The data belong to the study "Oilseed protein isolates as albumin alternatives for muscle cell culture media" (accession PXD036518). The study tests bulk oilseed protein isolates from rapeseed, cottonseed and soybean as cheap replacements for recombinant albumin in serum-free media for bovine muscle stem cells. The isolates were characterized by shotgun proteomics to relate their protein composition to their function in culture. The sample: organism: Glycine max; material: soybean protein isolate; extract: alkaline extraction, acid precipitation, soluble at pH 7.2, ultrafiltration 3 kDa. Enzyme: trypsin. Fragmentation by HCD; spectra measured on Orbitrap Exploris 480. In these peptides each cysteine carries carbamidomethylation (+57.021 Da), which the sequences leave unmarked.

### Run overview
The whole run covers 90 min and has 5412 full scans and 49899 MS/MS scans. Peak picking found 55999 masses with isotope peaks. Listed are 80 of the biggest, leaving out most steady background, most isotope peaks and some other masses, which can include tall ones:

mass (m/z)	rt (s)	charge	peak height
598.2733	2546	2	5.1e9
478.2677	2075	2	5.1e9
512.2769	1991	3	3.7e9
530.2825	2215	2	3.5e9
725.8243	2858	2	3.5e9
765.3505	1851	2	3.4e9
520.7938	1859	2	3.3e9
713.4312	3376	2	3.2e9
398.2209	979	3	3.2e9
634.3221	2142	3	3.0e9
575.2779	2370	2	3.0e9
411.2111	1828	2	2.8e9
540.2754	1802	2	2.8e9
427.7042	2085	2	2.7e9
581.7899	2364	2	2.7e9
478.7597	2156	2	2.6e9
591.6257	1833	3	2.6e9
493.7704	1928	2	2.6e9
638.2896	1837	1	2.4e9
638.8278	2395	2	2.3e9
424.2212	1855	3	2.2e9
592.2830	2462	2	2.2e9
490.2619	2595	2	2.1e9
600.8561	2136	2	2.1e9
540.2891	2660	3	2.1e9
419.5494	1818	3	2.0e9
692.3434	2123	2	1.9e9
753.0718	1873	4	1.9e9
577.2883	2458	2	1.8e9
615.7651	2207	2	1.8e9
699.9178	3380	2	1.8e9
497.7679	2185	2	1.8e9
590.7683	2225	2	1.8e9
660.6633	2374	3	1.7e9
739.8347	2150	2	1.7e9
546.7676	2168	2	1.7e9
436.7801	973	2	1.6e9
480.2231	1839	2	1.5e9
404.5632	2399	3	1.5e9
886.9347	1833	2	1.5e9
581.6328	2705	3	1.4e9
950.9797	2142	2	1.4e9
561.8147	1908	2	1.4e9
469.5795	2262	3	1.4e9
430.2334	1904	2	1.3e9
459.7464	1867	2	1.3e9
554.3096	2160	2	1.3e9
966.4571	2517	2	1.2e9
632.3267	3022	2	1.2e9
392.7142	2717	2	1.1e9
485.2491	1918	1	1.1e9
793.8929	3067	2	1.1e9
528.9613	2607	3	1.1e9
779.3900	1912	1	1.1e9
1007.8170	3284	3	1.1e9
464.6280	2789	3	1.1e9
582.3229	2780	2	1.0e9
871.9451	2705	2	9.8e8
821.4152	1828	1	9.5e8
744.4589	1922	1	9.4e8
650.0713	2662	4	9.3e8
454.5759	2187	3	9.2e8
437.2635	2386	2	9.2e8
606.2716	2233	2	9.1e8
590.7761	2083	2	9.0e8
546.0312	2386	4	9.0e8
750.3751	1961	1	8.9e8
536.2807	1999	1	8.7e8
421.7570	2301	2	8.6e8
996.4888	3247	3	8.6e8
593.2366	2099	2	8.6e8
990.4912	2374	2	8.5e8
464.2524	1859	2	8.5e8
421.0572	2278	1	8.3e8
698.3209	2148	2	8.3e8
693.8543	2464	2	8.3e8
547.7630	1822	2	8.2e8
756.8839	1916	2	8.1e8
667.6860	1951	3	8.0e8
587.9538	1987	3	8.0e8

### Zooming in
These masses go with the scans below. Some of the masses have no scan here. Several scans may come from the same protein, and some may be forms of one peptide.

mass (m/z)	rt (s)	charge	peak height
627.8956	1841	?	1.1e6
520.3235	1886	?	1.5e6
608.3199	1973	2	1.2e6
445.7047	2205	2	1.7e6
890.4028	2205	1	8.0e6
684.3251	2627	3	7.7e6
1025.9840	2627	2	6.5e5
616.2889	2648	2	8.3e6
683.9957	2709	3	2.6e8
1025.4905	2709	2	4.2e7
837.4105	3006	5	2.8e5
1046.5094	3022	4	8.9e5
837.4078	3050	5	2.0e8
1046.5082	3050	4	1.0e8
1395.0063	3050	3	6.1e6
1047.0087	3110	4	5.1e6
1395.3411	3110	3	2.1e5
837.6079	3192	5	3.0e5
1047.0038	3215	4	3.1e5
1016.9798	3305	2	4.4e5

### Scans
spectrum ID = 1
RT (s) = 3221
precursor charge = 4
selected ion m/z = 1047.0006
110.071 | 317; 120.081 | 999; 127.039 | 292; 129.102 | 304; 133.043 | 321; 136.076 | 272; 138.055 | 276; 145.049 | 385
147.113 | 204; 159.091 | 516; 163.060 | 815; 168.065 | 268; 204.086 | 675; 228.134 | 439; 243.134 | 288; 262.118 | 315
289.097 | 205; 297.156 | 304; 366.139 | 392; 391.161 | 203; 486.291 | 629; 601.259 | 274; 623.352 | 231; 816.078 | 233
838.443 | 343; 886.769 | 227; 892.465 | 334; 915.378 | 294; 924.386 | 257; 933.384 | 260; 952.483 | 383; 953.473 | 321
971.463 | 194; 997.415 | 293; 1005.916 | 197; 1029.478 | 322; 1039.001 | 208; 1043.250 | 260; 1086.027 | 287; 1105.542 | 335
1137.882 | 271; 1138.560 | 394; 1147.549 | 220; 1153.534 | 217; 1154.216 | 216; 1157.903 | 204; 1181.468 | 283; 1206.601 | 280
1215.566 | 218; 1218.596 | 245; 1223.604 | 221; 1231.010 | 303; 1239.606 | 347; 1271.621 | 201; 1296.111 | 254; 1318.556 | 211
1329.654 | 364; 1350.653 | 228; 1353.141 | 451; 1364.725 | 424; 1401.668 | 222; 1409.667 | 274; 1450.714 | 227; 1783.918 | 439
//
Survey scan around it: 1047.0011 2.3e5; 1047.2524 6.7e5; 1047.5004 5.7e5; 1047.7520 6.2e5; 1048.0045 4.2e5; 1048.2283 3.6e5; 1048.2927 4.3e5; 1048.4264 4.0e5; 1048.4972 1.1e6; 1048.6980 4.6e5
Annotation:
ion	m/z
y(1) +K	147.113
y(4) +PEL	486.291
y(5) +H	623.352
y(7) +SQ	838.443
y(8) +N	952.483
y(9) +W	1138.560
y(10) +T	1239.606
y(21)++	1223.604
y(21)+++	816.078
y(23)++ +PD	1329.654
y(23)+++	886.769
y(25)++ +LE	1450.714
b(2) +LN	228.134
b(23)++	1296.111
y(1)-H2O	129.102
y(11)-H2O	1350.653
imm(H)	110.071
imm(C(cam))	133.043
imm(W)	159.091
Best match: LNECQLN(deam)NLNALEPDHRVESEGGLIQ(deam)TWNSQHPELK
Estimated confidence: 0.25
Alternatives: LNECQLNN(deam)LNALEPDHRVESEGGLIQ(deam)TWNSQHPELK [0.20]; LNECQLNNLN(deam)ALEPDHRVESEGGLIQ(deam)TWNSQHPELK [0.20]; LNECQ(deam)LNNLNALEPDHRVESEGGLIQ(deam)TWNSQHPELK [0.10]; anything else [0.25]
Same sequence; the site is what is uncertain.
Source protein: Glycinin G4 (GY4, P02858), if the peptide is right

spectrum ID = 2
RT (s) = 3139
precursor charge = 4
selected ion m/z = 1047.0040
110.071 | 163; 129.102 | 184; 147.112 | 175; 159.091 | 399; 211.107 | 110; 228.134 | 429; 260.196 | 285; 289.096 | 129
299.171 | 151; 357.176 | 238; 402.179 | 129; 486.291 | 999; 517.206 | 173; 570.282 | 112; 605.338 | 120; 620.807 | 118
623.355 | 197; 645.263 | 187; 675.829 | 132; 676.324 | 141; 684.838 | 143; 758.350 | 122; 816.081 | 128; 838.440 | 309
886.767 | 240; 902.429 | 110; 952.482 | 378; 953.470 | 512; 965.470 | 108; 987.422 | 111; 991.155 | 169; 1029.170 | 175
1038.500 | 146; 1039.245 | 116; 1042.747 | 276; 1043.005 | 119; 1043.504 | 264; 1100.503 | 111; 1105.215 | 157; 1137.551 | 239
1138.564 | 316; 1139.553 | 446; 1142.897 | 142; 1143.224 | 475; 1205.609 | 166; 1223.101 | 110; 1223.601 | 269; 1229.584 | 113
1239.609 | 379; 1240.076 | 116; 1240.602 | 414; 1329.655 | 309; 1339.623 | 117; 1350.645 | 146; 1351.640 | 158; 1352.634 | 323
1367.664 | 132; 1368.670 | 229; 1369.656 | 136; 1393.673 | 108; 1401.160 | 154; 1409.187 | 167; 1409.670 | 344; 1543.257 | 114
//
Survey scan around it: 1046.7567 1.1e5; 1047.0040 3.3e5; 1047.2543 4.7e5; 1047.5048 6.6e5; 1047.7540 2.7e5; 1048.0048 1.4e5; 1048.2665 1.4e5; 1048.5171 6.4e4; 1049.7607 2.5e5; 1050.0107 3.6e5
Annotation:
ion	m/z
y(1) +K	147.112
y(2) +L	260.196
y(4) +PE	486.291
y(5) +H	623.355
y(7) +SQ	838.440
y(8) +N(deam)	953.470
y(9) +W	1139.553
y(9)++	570.282
y(10) +T	1240.602
y(10)++	620.807
y(11) +Q	1368.670
y(11)++	684.838
y(21)++	1223.601
y(21)+++	816.081
y(23)++ +PD	1329.655
y(23)+++	886.767
y(26)+++ +ALE	991.155
y(27)++ +N	1543.257
y(27)+++	1029.170
y(29)+++ +N(deam)L	1105.215
y(30)+++ +N	1143.224
b(2) +LN	228.134
b(3) +E	357.176
b(4) +C	517.206
b(5) +Q	645.263
b(6) +L	758.350
b(8) +NN(deam)	987.422
b(9) +L	1100.503
b(24)++	1352.634
b(25)++ +I	1409.187
y(1)-H2O	129.102
y(5)-H2O	605.338
y(11)-H2O	1350.645
y(11)-NH3	1351.640
y(11)-H2O++	675.829
y(11)-NH3++	676.324
b(2)-NH3	211.107
p-NH3++++	1042.747
CQ internal	289.096
LNA internal	299.171
CQL internal	402.179
imm(H)	110.071
imm(W)	159.091
p-NH3++++ M+1	1043.005
Best match: LNECQLNN(deam)LNALEPDHRVESEGGLIQTWN(deam)SQHPELK
Estimated confidence: 0.50
Alternatives: LNECQLN(deam)NLNALEPDHRVESEGGLIQTWN(deam)SQHPELK [0.35]; anything else [0.15]
Same sequence; the site is what is uncertain.
Source protein: Glycinin G4 (GY4, P02858)

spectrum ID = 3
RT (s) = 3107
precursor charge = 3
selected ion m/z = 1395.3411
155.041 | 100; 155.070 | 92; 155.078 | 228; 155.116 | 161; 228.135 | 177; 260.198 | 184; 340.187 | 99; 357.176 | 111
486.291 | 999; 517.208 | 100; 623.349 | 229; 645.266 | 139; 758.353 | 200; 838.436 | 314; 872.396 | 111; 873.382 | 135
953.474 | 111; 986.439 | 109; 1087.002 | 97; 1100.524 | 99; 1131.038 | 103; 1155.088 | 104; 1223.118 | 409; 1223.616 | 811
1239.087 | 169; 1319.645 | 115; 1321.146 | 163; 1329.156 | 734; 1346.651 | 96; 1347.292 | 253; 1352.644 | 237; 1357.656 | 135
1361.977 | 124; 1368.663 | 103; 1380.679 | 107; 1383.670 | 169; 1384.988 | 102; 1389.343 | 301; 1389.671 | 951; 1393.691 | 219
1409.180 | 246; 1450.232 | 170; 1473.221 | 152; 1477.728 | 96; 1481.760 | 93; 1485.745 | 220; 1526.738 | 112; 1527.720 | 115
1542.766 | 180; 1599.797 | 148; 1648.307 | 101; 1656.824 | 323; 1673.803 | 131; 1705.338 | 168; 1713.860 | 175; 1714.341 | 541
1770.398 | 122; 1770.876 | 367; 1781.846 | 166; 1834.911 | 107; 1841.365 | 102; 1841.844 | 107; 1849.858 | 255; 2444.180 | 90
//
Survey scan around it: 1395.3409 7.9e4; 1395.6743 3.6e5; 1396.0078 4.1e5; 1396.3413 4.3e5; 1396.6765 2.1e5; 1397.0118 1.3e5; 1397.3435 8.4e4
Annotation:
ion	m/z
y(2) +LK	260.198
y(4) +PE	486.291
y(5) +H	623.349
y(7) +SQ	838.436
y(21)++	1223.118
y(23)++ +PD	1329.156
y(24)++ +E	1393.691
y(25)++ +L	1450.232
y(26)++ +A	1485.745
y(28)++ +LN(deam)	1599.797
y(29)++ +N	1656.824
y(30)++ +N	1713.860
y(31)++ +L	1770.398
y(34)+++ +ECQ	1319.645
y(35)+++ +N	1357.656
b(2) +LN	228.135
b(3) +E	357.176
b(4) +C	517.208
b(5) +Q	645.266
b(6) +L	758.353
b(7) +N	872.396
b(8) +N	986.439
b(13)	1527.720
b(19)++	1131.038
b(21)++ +SE	1239.087
b(24)++ +GGL	1352.644
b(25)++ +I	1409.180
b(26)++ +Q	1473.221
b(29)++ +TWN	1673.803
b(32)++ +SQH	1849.858
y(17)-H2O++	953.474
y(29)-NH3++	1648.307
y(30)-NH3++	1705.338
b(12)-H2O	1380.679
b(32)-NH3++	1841.365
p-H2O+++	1389.343
p-NH3+++	1389.671
LEP internal	340.187
y(21)++ M+1	1223.616
Best match: LNECQLNNLN(deam)ALEPDHRVESEGGLIQTWNSQHPELK
Estimated confidence: 0.40
Alternatives: anything else [0.60]
Source protein: Glycinin G4 (GY4, P02858), if the peptide is right

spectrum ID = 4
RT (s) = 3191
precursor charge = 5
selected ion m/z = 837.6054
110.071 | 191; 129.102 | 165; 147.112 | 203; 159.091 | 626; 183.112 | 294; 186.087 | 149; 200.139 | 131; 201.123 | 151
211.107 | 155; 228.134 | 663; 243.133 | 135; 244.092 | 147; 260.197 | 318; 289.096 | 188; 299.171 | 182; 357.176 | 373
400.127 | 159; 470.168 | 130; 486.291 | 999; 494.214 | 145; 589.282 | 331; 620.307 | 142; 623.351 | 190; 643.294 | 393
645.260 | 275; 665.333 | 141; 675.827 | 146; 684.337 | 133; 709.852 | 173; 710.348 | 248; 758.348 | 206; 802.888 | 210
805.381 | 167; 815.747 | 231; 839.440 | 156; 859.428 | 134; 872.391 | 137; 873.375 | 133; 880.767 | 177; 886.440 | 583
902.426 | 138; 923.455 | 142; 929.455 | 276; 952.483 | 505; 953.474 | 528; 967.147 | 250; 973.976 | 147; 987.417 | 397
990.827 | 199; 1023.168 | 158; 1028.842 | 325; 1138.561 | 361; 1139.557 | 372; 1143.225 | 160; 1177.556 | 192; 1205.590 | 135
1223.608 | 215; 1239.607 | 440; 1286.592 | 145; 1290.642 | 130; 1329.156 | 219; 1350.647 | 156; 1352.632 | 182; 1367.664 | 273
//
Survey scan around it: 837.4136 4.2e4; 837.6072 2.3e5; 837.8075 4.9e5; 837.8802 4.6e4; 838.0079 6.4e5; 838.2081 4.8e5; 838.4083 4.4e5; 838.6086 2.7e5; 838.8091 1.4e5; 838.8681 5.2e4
Annotation:
ion	m/z
y(1) +K	147.112
y(2) +L	260.197
y(4) +PE	486.291
y(5) +H	623.351
y(8) +NSQ	952.483
y(9) +W	1138.561
y(10) +T	1239.607
y(10)++	620.307
y(11) +Q	1367.664
y(11)++	684.337
y(21)+++	815.747
y(23)++ +PD	1329.156
y(23)+++	886.440
y(24)+++ +E	929.455
y(25)+++ +L	967.147
y(26)+++ +A	990.827
y(27)+++ +N	1028.842
b(2) +LN	228.134
b(3) +E	357.176
b(5) +CQ	645.260
b(6) +L	758.348
b(7) +N	872.391
b(8) +N(deam)	987.417
b(24)++	1352.632
y(1)-H2O	129.102
y(11)-NH3	1350.647
y(11)-NH3++	675.827
y(17)-H2O++	953.474
b(2)-NH3	211.107
a(2)	200.139
NA internal	186.087
LE internal	243.133
NE internal	244.092
CQ internal	289.096
LNA internal	299.171
imm(H)	110.071
imm(W)	159.091
y(9) M+1	1139.557
Best match: LNECQLNN(deam)LNALEPDHRVESEGGLIQTWNSQHPELK
Estimated confidence: 0.70
Alternatives: LNECQLN(deam)NLNALEPDHRVESEGGLIQTWNSQHPELK [0.30]
Same sequence; the site is what is uncertain.
Source protein: Glycinin G4 (GY4, P02858)

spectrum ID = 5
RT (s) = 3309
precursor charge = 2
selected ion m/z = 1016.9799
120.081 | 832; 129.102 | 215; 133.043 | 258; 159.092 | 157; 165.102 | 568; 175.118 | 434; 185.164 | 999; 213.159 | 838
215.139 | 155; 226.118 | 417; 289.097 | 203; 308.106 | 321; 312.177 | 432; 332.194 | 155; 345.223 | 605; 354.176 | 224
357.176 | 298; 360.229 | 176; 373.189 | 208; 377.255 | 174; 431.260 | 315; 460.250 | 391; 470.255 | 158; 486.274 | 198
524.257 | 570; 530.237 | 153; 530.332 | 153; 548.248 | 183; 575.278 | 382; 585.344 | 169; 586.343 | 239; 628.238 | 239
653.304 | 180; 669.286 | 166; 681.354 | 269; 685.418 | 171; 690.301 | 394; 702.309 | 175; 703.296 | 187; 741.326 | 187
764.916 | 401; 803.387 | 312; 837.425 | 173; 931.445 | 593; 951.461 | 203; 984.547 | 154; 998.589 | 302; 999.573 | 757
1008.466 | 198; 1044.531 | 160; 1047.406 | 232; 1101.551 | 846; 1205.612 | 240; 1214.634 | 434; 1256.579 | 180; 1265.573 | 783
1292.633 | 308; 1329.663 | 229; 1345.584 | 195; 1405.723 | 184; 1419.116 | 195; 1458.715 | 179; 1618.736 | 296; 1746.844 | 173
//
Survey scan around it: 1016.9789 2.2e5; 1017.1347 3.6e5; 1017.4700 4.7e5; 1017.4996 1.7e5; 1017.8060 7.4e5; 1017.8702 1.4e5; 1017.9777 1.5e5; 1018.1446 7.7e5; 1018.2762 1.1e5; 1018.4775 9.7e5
Annotation:
ion	m/z
y(1) +R	175.118
y(2) +H	312.177
y(4) +PD	524.257
y(5) +E	653.304
y(7) +AL	837.425
y(8) +N	951.461
y(11) +NNL	1292.633
y(12) +L	1405.723
b(3) +LNE	357.176
b(5) +CQ(-nh3)	628.238
b(6) +L	741.326
p-NH3++	1008.466
imm(C(cam))	133.043
Best match: LNECQ(-nh3)LNNLNALEPDHR
Estimated confidence: 0.70
Alternatives: LN(-nh3)ECQLNNLNALEPDHR [0.05]; anything else [0.25]
Same sequence; the site is what is uncertain.
Source protein: Glycinin G4 (GY4, P02858), if the peptide is right

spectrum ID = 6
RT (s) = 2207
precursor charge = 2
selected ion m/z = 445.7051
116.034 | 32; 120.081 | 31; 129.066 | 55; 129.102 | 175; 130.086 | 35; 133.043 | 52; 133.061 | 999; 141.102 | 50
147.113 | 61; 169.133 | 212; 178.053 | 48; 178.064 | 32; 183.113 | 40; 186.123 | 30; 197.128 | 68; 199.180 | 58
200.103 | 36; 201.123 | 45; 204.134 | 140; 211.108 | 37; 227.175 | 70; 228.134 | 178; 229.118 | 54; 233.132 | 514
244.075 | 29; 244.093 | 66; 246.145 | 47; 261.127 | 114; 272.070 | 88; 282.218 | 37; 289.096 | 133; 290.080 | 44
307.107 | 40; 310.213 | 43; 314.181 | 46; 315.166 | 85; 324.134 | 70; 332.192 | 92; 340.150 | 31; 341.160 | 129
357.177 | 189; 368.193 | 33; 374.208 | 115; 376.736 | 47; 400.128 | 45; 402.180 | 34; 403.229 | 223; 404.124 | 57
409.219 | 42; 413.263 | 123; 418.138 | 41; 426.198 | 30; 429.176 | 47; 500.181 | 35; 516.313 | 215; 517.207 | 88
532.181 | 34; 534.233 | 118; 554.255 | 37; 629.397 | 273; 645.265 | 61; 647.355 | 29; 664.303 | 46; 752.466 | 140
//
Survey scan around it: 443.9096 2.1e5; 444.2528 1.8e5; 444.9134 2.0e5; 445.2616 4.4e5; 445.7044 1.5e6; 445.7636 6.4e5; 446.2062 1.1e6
Annotation:
ion	m/z
y(1) +N	133.061
y(2) +L	246.145
y(4) +CQ	534.233
b(2) +LN	228.134
b(3) +E	357.177
b(4) +C	517.207
b(5) +Q	645.265
y(1)-NH3	116.034
y(2)-NH3	229.118
b(2)-NH3	211.108
b(3)-NH3	340.150
b(4)-NH3	500.181
ECQ-H2O internal	400.128
CQL internal	402.180
NEC internal	404.124
ECQ internal	418.138
NECQ internal	532.181
imm(C(cam))	133.043
Best match: LNECQLN
Estimated confidence: 0.95
Source protein: Glycinin G4 (GY4, P02858)

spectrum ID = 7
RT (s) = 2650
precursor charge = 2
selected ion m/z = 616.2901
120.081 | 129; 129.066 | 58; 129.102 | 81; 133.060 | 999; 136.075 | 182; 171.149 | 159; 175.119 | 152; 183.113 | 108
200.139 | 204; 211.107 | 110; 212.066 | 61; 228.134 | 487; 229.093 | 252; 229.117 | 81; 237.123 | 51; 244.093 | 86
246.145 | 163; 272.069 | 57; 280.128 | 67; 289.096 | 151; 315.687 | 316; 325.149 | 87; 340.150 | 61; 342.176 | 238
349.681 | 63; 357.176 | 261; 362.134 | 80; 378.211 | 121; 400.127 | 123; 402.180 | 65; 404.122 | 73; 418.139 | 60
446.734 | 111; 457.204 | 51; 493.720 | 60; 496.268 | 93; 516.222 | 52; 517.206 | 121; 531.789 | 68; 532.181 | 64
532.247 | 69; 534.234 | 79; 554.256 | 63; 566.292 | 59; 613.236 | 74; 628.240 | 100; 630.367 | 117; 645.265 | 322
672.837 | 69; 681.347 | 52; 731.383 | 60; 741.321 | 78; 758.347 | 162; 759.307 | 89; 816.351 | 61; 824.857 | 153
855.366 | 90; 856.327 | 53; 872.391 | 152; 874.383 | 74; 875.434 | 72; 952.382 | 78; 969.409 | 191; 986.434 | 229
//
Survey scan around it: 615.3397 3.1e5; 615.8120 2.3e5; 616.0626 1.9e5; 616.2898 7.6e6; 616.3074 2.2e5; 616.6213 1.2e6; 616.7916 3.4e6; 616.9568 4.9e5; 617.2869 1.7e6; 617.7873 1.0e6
Relative to scan 6, this peptide measures about 341.17 Da heavier. Shared peaks include that scan's b(2), b(3), b(4), b(5), y(1) and y(2).
Annotation:
ion	m/z
y(1) +N	133.060
y(2) +L	246.145
b(2) +LN	228.134
b(3) +E	357.176
b(4) +C	517.206
b(5) +Q	645.265
b(6) +L	758.347
b(7) +N	872.391
b(8) +N	986.434
y(2)-NH3	229.117
y(3)-H2O	342.176
y(4)-NH3	457.204
b(2)-NH3	211.107
b(3)-NH3	340.150
b(5)-NH3	628.240
b(6)-NH3	741.321
b(7)-NH3	855.366
b(8)-NH3	969.409
a(2)	200.139
NN internal	229.093
NE internal	244.093
CQ internal	289.096
ECQ-H2O internal	400.127
CQL internal	402.180
NEC internal	404.122
ECQ internal	418.139
CQLN internal	516.222
NECQ internal	532.181
Best match: LNECQLNNLN
Estimated confidence: 0.99
Source protein: Glycinin G4 (GY4, P02858)

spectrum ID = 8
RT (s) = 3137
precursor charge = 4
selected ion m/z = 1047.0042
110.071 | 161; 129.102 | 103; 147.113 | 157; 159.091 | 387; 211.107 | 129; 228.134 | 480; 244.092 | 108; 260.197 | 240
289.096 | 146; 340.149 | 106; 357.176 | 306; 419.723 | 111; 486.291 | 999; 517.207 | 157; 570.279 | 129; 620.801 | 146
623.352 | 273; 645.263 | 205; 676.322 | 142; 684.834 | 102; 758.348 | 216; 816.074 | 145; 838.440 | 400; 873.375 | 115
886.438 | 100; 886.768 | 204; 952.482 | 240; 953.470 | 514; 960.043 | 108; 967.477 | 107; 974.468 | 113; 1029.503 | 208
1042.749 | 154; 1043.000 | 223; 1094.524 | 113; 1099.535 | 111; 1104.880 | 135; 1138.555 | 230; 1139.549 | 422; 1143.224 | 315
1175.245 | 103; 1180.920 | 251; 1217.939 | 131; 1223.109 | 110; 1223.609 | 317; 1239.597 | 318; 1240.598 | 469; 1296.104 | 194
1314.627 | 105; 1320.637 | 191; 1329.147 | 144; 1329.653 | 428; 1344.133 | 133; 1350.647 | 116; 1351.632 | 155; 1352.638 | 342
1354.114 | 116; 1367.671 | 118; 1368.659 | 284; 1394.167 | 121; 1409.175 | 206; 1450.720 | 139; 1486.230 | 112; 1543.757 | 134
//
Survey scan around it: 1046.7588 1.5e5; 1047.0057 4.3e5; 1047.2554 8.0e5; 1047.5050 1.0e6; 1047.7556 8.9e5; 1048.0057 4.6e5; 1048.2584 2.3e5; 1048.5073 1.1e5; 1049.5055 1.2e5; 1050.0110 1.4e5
Relative to scan 7, this peptide measures about 2953.42 Da heavier. The peaks in common include scan 7's b(2), b(3), b(4), b(5) and b(6).
Annotation:
ion	m/z
y(1) +K	147.113
y(2) +L	260.197
y(4) +PE	486.291
y(5) +H	623.352
y(7) +SQ	838.440
y(7)++	419.723
y(8) +N(deam)	953.470
y(9) +W	1139.549
y(9)++	570.279
y(10) +T	1240.598
y(10)++	620.801
y(11) +Q	1368.659
y(11)++	684.834
y(21)++	1223.609
y(21)+++	816.074
y(23)++ +PD	1329.653
y(23)+++	886.768
y(24)++ +E	1394.167
y(25)++ +L	1450.720
y(25)+++	967.477
y(26)++ +A	1486.230
y(29)+++ +NLN	1104.880
y(30)+++ +N(deam)	1143.224
y(31)+++ +L	1180.920
b(2) +LN	228.134
b(3) +E	357.176
b(4) +C	517.207
b(5) +Q	645.263
b(6) +L	758.348
b(7) +N(deam)	873.375
b(23)++	1296.104
b(24)++ +L	1352.638
b(25)++ +I	1409.175
y(1)-H2O	129.102
y(11)-H2O	1350.647
y(11)-NH3	1351.632
y(11)-NH3++	676.322
y(23)-H2O++	1320.637
b(2)-NH3	211.107
b(3)-NH3	340.149
b(24)-NH3++	1344.133
p-NH3++++	1042.749
NE internal	244.092
CQ internal	289.096
imm(H)	110.071
imm(W)	159.091
p-NH3++++ M+1	1043.000
Best match: LNECQLN(deam)NLNALEPDHRVESEGGLIQTWN(deam)SQHPELK
Estimated confidence: 0.50
Alternatives: LNECQLNNLN(deam)ALEPDHRVESEGGLIQTWN(deam)SQHPELK [0.40]; LNECQLNN(deam)LNALEPDHRVESEGGLIQTWN(deam)SQHPELK [0.05]
Same sequence; the site is what is uncertain.
Source protein: Glycinin G4 (GY4, P02858)

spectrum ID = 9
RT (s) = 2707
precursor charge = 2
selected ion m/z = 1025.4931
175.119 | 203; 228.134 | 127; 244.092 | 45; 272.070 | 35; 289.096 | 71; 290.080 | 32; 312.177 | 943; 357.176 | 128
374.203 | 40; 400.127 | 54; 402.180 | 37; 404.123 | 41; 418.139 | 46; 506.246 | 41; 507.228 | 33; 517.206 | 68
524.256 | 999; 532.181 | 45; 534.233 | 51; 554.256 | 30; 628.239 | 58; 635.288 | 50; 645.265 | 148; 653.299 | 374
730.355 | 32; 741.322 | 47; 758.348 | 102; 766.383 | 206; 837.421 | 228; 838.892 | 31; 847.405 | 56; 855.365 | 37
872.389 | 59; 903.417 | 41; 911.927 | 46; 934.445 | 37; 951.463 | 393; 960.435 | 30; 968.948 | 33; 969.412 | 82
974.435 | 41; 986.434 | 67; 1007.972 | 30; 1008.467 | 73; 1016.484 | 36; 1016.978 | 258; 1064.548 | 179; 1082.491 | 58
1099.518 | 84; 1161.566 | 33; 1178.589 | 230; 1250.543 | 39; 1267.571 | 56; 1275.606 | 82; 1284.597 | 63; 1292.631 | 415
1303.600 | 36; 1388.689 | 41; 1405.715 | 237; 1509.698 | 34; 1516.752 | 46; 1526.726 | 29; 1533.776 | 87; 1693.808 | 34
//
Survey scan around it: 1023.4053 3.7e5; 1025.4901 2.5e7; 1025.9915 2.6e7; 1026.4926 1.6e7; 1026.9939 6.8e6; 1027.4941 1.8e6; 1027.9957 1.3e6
Against scan 7, the neutral mass is about 818.41 Da heavier. Shared peaks include scan 7's b(2), b(3), b(4), b(5), b(6), b(7) and b(8). Shifted by that mass: scan 7's y(1) to 951.463 (y(8) here), y(2) to 1064.548 (y(9) here).
Annotation:
ion	m/z
y(1) +R	175.119
y(2) +H	312.177
y(4) +PD	524.256
y(5) +E	653.299
y(6) +L	766.383
y(7) +A	837.421
y(8) +N	951.463
y(9) +L	1064.548
y(10) +N	1178.589
y(11) +N	1292.631
y(12) +L	1405.715
y(13) +Q	1533.776
y(14) +C	1693.808
y(14)++	847.405
y(15)++ +E	911.927
y(16)++ +N	968.948
b(2) +LN	228.134
b(3) +E	357.176
b(4) +C	517.206
b(5) +Q	645.265
b(6) +L	758.348
b(7) +N	872.389
b(8) +N	986.434
b(9) +L	1099.518
b(11) +NA	1284.597
b(13) +LE	1526.726
y(4)-H2O	506.246
y(4)-NH3	507.228
y(5)-H2O	635.288
y(10)-NH3	1161.566
y(11)-NH3	1275.606
y(12)-NH3	1388.689
y(13)-NH3	1516.752
y(14)-NH3++	838.892
y(15)-NH3++	903.417
y(16)-NH3++	960.435
b(5)-NH3	628.239
b(6)-NH3	741.322
b(7)-NH3	855.365
b(8)-NH3	969.412
b(9)-NH3	1082.491
b(11)-NH3	1267.571
b(13)-NH3	1509.698
a(6)	730.355
p-H2O++	1016.484
p-NH3++	1016.978
NE internal	244.092
EC-H2O internal	272.070
CQ internal	289.096
EC internal	290.080
ECQ-H2O internal	400.127
CQL internal	402.180
NEC internal	404.123
ECQ internal	418.139
NECQ internal	532.181
Best match: LNECQLNNLNALEPDHR
Estimated confidence: 0.99
Source protein: Glycinin G4 (GY4, P02858)

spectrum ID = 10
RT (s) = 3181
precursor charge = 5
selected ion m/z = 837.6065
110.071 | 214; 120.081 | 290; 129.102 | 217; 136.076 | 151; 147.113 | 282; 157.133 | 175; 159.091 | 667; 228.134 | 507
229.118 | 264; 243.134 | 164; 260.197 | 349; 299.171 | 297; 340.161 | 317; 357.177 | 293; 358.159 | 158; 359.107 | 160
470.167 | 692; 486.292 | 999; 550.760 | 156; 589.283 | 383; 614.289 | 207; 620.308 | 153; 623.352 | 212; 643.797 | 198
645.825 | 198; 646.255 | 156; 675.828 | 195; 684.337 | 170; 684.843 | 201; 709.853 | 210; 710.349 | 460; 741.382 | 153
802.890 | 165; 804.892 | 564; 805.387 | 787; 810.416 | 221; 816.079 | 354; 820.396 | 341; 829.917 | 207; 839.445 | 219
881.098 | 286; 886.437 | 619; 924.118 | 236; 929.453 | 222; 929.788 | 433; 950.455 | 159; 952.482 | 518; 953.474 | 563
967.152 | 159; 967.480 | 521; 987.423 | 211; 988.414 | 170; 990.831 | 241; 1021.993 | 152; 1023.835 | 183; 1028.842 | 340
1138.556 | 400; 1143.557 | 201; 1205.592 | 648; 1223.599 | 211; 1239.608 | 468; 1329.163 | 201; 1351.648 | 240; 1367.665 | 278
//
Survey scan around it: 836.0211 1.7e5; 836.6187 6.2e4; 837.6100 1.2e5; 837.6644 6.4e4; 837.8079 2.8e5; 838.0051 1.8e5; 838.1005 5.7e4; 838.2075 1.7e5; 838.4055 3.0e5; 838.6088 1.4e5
Annotation:
ion	m/z
y(1) +K	147.113
y(2) +L	260.197
y(4) +PE	486.292
y(5) +H	623.352
y(8) +NSQ	952.482
y(9) +W	1138.556
y(10) +T	1239.608
y(10)++	620.308
y(11) +Q	1367.665
y(11)++	684.337
y(23)++	1329.163
y(23)+++	886.437
y(24)+++ +E	929.453
y(25)+++ +L	967.152
y(26)+++ +A	990.831
y(27)+++ +N	1028.842
b(2) +LN	228.134
b(3) +E	357.177
b(5) +CQ(deam)	646.255
b(8) +LNN	987.423
y(1)-H2O	129.102
y(11)-NH3++	675.828
y(17)-H2O++	953.474
VE internal	229.118
Q(deam)L internal	243.134
LNA internal	299.171
imm(H)	110.071
imm(W)	159.091
y(11)++ M+1	684.843
y(24)+++ M+1	929.788
y(25)+++ M+1	967.480
Best match: LNECQ(deam)LNNLNALEPDHRVESEGGLIQTWNSQHPELK
Estimated confidence: 0.30
Alternatives: LN(deam)ECQLNNLNALEPDHRVESEGGLIQTWNSQHPELK [0.25]; LNECQLNN(deam)LNALEPDHRVESEGGLIQTWNSQHPELK [0.15]; LNECQLN(deam)NLNALEPDHRVESEGGLIQTWNSQHPELK [0.15]; anything else [0.15]
Same sequence; the site is what is uncertain.
Source protein: Glycinin G4 (GY4, P02858)

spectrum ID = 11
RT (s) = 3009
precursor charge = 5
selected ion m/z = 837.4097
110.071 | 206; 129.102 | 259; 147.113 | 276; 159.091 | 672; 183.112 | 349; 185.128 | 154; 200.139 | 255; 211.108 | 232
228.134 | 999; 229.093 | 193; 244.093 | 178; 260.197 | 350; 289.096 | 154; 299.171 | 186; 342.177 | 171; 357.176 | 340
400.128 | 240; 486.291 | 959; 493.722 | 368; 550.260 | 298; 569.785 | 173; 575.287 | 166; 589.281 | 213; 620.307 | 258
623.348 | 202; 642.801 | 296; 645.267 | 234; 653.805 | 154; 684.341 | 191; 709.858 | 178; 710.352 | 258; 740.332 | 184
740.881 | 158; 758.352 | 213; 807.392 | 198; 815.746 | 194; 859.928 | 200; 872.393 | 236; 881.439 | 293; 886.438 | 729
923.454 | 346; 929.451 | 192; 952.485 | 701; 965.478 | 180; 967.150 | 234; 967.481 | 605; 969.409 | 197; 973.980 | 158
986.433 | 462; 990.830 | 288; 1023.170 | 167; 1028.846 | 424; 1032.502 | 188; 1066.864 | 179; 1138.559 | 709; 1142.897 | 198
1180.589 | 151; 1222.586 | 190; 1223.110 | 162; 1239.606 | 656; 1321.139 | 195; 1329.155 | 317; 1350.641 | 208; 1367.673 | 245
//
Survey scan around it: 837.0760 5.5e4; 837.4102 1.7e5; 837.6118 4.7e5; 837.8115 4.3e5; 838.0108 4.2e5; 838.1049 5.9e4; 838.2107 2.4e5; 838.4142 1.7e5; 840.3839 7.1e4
Against scan 9, this peptide measures about 2133.04 Da heavier. The peaks in common include that scan's b(2), b(3), b(5), b(6), b(7) and b(8).
Annotation:
ion	m/z
y(1) +K	147.113
y(2) +L	260.197
y(4) +PE	486.291
y(5) +H	623.348
y(8) +NSQ	952.485
y(9) +W	1138.559
y(9)++	569.785
y(10) +T	1239.606
y(10)++	620.307
y(11) +Q	1367.673
y(11)++	684.341
y(12)++ +I	740.881
y(21)++	1223.110
y(21)+++	815.746
y(23)++ +PD	1329.155
y(23)+++	886.438
y(24)+++ +E	929.451
y(25)+++ +L	967.150
y(26)+++ +A	990.830
y(27)+++ +N	1028.846
b(2) +LN	228.134
b(3) +E	357.176
b(5) +CQ	645.267
b(6) +L	758.352
b(7) +N	872.393
b(8) +N	986.433
y(1)-H2O	129.102
y(10)-NH3	1222.586
y(11)-NH3	1350.641
b(2)-NH3	211.108
b(6)-H2O	740.332
b(8)-NH3	969.409
a(2)	200.139
AL internal	185.128
NN internal	229.093
NE internal	244.093
CQ internal	289.096
LNA internal	299.171
LNN internal	342.177
imm(H)	110.071
imm(W)	159.091
y(25)+++ M+1	967.481
Best match: LNECQLNNLNALEPDHRVESEGGLIQTWNSQHPELK
Estimated confidence: 0.99
Source protein: Glycinin G4 (GY4, P02858)

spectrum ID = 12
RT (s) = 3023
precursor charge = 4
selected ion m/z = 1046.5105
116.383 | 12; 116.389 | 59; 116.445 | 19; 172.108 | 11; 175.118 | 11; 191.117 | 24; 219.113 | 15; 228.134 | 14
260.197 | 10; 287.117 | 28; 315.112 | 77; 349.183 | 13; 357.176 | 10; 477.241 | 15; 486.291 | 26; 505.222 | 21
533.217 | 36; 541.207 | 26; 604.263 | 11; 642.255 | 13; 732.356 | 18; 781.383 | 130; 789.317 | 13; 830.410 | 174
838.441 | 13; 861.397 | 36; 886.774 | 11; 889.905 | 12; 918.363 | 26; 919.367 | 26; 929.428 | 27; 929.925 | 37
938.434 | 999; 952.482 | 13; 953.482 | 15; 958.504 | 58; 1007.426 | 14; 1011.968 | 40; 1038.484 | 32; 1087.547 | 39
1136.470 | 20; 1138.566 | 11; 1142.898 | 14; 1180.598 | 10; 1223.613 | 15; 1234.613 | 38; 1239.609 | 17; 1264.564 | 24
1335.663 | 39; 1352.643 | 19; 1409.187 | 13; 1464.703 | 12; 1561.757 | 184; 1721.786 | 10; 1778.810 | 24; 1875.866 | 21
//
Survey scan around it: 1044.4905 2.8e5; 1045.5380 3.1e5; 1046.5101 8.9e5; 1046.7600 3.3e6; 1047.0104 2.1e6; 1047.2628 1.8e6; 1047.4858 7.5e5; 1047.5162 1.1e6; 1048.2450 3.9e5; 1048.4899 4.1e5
Same neutral mass as scan 11, in a different charge state and at about the same time. Shared peaks include scan 11's b(2), b(3), y(2), y(4), y(8), y(9) and y(10).
Annotation:
ion	m/z
y(2) +LK	260.197
y(4) +PE	486.291
y(7) +SQH	838.441
y(8) +N	952.482
y(9) +W	1138.566
y(10) +T	1239.609
b(2) +LN	228.134
b(3) +E	357.176
b(16)	1875.866
b(16)++	938.434
y(17)-H2O++	953.482
b(15)-NH3	1721.786
b(16)-H2O++	929.428
b(16)-NH3++	929.925
HPEL internal	477.241
Best match: LNECQLNNLNALEPDHRVESEGGLIQTWNSQHPELK
Estimated confidence: 0.90
Source protein: Glycinin G4 (GY4, P02858)

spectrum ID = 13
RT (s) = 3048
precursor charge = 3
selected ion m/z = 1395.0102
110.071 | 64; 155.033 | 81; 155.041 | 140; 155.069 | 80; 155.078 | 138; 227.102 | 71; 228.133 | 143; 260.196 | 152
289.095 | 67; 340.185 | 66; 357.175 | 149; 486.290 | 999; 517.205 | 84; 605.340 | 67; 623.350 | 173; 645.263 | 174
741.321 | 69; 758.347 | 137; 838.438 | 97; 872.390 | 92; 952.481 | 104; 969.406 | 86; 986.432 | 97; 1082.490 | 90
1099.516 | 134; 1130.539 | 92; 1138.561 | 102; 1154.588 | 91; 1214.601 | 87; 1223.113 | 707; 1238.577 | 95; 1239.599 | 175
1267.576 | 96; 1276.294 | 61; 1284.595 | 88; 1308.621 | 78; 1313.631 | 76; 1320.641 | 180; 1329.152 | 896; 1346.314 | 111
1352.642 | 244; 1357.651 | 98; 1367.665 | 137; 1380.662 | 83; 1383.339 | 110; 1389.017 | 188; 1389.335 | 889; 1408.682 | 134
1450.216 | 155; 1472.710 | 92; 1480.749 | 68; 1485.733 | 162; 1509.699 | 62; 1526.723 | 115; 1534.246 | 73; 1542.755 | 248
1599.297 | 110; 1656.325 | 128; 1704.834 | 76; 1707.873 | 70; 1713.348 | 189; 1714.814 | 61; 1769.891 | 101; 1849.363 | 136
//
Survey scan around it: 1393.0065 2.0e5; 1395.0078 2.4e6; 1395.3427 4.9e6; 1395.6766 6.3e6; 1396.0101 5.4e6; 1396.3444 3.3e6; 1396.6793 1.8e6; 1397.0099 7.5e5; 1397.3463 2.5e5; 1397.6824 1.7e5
Same neutral mass as scan 11, in a different charge state. Recurring here: scan 11's y(4), y(5), y(8), y(9), y(10), y(11), y(21)++ and y(23)++.
Annotation:
ion	m/z
y(2) +LK	260.196
y(4) +PE	486.290
y(5) +H	623.350
y(7) +SQ	838.438
y(8) +N	952.481
y(9) +W	1138.561
y(10) +T	1239.599
y(11) +Q	1367.665
y(12) +I	1480.749
y(15) +GGL	1707.873
y(20)++	1154.588
y(21)++ +H	1223.113
y(23)++ +PD	1329.152
y(25)++ +LE	1450.216
y(26)++ +A	1485.733
y(27)++ +N	1542.755
y(28)++ +L	1599.297
y(29)++ +N	1656.325
y(30)++ +N	1713.348
y(31)++ +L	1769.891
y(33)+++ +CQ	1276.294
b(2) +LN	228.133
b(3) +E	357.175
b(4) +C	517.205
b(5) +Q	645.263
b(6) +L	758.347
b(7) +N	872.390
b(8) +N	986.432
b(9) +L	1099.516
b(11) +NA	1284.595
b(13) +LE	1526.723
b(19)++	1130.539
b(21)++ +SE	1238.577
b(25)++	1408.682
b(26)++ +Q	1472.710
b(32)++	1849.363
y(5)-H2O	605.340
y(21)-NH3++	1214.601
y(23)-NH3++	1320.641
y(27)-NH3++	1534.246
y(30)-NH3++	1704.834
b(6)-NH3	741.321
b(8)-NH3	969.406
b(9)-NH3	1082.490
b(11)-NH3	1267.576
b(12)-NH3	1380.662
b(13)-NH3	1509.699
p-H2O+++	1389.017
p-NH3+++	1389.335
EP internal	227.102
CQ internal	289.095
LEP internal	340.185
imm(H)	110.071
Best match: LNECQLNNLNALEPDHRVESEGGLIQTWNSQHPELK
Estimated confidence: 0.99
Source protein: Glycinin G4 (GY4, P02858)

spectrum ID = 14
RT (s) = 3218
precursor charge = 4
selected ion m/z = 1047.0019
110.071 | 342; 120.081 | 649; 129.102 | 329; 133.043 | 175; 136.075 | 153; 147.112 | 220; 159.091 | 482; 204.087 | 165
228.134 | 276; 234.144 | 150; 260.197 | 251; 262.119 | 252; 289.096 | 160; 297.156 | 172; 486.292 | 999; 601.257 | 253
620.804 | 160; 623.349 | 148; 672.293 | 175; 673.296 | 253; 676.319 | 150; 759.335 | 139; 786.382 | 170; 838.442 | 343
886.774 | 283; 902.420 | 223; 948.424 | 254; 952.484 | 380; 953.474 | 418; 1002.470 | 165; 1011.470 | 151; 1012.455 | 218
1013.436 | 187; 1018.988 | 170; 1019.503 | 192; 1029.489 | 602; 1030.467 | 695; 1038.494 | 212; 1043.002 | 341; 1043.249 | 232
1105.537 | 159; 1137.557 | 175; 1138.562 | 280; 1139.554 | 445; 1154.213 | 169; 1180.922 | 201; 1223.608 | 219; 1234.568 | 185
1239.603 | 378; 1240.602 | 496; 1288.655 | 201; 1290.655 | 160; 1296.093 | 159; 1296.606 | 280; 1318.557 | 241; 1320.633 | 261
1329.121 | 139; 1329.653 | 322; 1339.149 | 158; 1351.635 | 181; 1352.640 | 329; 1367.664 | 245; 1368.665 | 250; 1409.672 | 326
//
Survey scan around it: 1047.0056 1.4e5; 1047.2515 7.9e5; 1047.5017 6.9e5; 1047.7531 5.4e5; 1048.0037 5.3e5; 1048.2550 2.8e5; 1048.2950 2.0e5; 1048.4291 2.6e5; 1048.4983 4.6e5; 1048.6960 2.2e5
Annotation:
ion	m/z
y(1) +K	147.112
y(2) +L	260.197
y(4) +PE	486.292
y(5) +H	623.349
y(7) +SQ	838.442
y(8) +N(deam)	953.474
y(9) +W	1139.554
y(10) +T	1240.602
y(10)++	620.804
y(11) +Q	1368.665
y(21)++	1223.608
y(23)++ +PD	1329.653
y(23)+++	886.774
b(2) +LN	228.134
b(6)	759.335
b(23)++	1296.093
b(24)++ +L	1352.640
y(1)-H2O	129.102
y(11)-NH3	1351.635
y(11)-NH3++	676.319
y(18)-NH3++	1018.988
y(23)-H2O++	1320.633
imm(H)	110.071
imm(C(cam))	133.043
imm(W)	159.091
Best match: LNECQ(deam)LNNLNALEPDHRVESEGGLIQTWN(deam)SQHPELK
Estimated confidence: 0.30
Alternatives: LNECQLNNLN(deam)ALEPDHRVESEGGLIQTWN(deam)SQHPELK [0.15]; LNECQLN(deam)NLNALEPDHRVESEGGLIQTWN(deam)SQHPELK [0.15]; LNECQLNN(deam)LNALEPDHRVESEGGLIQTWN(deam)SQHPELK [0.10]; anything else [0.30]
Same sequence; the site is what is uncertain.
Source protein: Glycinin G4 (GY4, P02858), if the peptide is right

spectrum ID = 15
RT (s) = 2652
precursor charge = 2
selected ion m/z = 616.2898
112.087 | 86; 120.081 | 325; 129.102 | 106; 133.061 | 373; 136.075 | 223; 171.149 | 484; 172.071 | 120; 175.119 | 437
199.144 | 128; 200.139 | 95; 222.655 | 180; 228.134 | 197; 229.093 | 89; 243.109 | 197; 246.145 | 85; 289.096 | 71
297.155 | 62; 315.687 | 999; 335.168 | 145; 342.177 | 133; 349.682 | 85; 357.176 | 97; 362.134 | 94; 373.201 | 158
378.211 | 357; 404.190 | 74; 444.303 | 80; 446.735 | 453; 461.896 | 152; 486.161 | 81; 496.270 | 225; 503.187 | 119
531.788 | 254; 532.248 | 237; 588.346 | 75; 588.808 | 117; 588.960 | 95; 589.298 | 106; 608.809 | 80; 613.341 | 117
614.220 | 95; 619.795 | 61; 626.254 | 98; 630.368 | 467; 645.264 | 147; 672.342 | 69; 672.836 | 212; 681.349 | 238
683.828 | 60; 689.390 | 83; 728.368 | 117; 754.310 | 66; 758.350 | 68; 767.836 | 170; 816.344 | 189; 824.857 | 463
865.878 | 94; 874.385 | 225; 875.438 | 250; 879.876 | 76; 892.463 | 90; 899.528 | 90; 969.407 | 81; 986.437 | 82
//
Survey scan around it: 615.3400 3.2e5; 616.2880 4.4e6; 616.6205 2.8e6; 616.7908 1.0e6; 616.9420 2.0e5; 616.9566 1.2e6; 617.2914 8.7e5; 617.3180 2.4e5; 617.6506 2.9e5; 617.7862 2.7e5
Same precursor as scan 7 and at about the same time. Shared peaks include scan 7's b(2), b(3), b(5), b(6), b(8), y(1) and y(2).
Annotation:
ion	m/z
y(1) +N	133.061
y(2) +L	246.145
b(2) +LN	228.134
b(3) +E	357.176
b(5) +CQ	645.264
b(6) +L	758.350
b(8) +NN	986.437
y(3)-H2O	342.177
b(8)-NH3	969.407
a(2)	200.139
Best match: LNECQLNNLN
Estimated confidence: 0.85
Alternatives: anything else [0.15]
Source protein: Glycinin G4 (GY4, P02858)

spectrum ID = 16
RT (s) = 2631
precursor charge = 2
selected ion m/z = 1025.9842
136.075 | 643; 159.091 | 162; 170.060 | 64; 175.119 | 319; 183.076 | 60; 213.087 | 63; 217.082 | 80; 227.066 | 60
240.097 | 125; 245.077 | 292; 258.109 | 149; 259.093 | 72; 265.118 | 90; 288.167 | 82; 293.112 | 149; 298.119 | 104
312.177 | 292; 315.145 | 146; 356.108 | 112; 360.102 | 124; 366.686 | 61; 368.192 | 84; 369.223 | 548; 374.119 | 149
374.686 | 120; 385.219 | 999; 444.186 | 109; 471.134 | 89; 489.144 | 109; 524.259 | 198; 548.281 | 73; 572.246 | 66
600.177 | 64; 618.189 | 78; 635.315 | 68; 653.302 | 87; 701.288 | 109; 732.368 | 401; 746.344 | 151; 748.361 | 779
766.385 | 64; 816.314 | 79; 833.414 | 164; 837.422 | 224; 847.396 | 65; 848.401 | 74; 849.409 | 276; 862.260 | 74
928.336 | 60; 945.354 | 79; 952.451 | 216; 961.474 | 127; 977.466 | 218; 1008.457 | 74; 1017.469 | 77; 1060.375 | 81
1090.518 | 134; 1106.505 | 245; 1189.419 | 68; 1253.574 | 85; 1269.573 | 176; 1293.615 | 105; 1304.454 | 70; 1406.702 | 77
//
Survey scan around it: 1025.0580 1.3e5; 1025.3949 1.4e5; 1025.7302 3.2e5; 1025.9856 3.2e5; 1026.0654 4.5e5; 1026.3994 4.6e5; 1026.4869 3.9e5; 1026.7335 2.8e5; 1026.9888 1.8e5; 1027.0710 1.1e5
Compared with scan 9, this peptide measures about 0.98 Da heavier. Recurring here: that scan's y(1), y(2), y(4), y(5), y(6) and y(7). Moved by the same mass: scan 9's y(8) to 952.451, y(11) to 1293.615, y(12) to 1406.702.
Annotation:
ion	m/z
y(1) +R	175.119
y(2) +H	312.177
y(4) +PD	524.259
y(5) +E	653.302
y(6) +L	766.385
y(7) +A	837.422
y(8) +N(deam)	952.451
y(11) +NNL	1293.615
y(12) +L	1406.702
p-NH3++	1017.469
Best match: LNECQLNNLN(deam)ALEPDHR
Estimated confidence: 0.98
Source protein: Glycinin G4 (GY4, P02858)

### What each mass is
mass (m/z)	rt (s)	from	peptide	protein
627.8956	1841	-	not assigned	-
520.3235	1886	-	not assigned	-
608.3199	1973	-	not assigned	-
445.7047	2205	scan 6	LNECQLN	GY4
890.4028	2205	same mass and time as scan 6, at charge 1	LNECQLN	GY4
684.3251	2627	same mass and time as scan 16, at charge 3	LNECQLNNLN(deam)ALEPDHR	GY4
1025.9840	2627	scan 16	LNECQLNNLN(deam)ALEPDHR	GY4
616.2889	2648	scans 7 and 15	LNECQLNNLN	GY4
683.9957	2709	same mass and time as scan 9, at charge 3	LNECQLNNLNALEPDHR	GY4
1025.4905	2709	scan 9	LNECQLNNLNALEPDHR	GY4
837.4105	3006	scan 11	LNECQLNNLNALEPDHRVESEGGLIQTWNSQHPELK	GY4
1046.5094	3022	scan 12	LNECQLNNLNALEPDHRVESEGGLIQTWNSQHPELK	GY4
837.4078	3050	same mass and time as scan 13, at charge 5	LNECQLNNLNALEPDHRVESEGGLIQTWNSQHPELK	GY4
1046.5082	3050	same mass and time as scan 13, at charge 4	LNECQLNNLNALEPDHRVESEGGLIQTWNSQHPELK	GY4
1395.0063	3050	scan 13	LNECQLNNLNALEPDHRVESEGGLIQTWNSQHPELK	GY4
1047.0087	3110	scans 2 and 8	LNECQLN(deam)NLNALEPDHRVESEGGLIQTWN(deam)SQHPELK (site uncertain)	GY4
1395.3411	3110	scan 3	LNECQLNNLN(deam)ALEPDHRVESEGGLIQTWNSQHPELK (only a guess)	GY4, if the peptide is right
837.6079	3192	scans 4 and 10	LNECQLNN(deam)LNALEPDHRVESEGGLIQTWNSQHPELK (site uncertain)	GY4
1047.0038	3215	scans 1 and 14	LNECQ(deam)LNNLNALEPDHRVESEGGLIQTWN(deam)SQHPELK (only a guess)	GY4, if the peptide is right
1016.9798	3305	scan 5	LNECQ(-nh3)LNNLNALEPDHR (uncertain)	GY4, if the peptide is right

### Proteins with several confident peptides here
- Scans 2, 4, 6, 7, 8, 9, 10, 11, 12, 13, 15 and 16: 4 peptides of Glycinin G4 (GY4, P02858). These scans cover residues 29-64 of its 563 residues. Scans 1, 3, 5 and 14 may belong here too.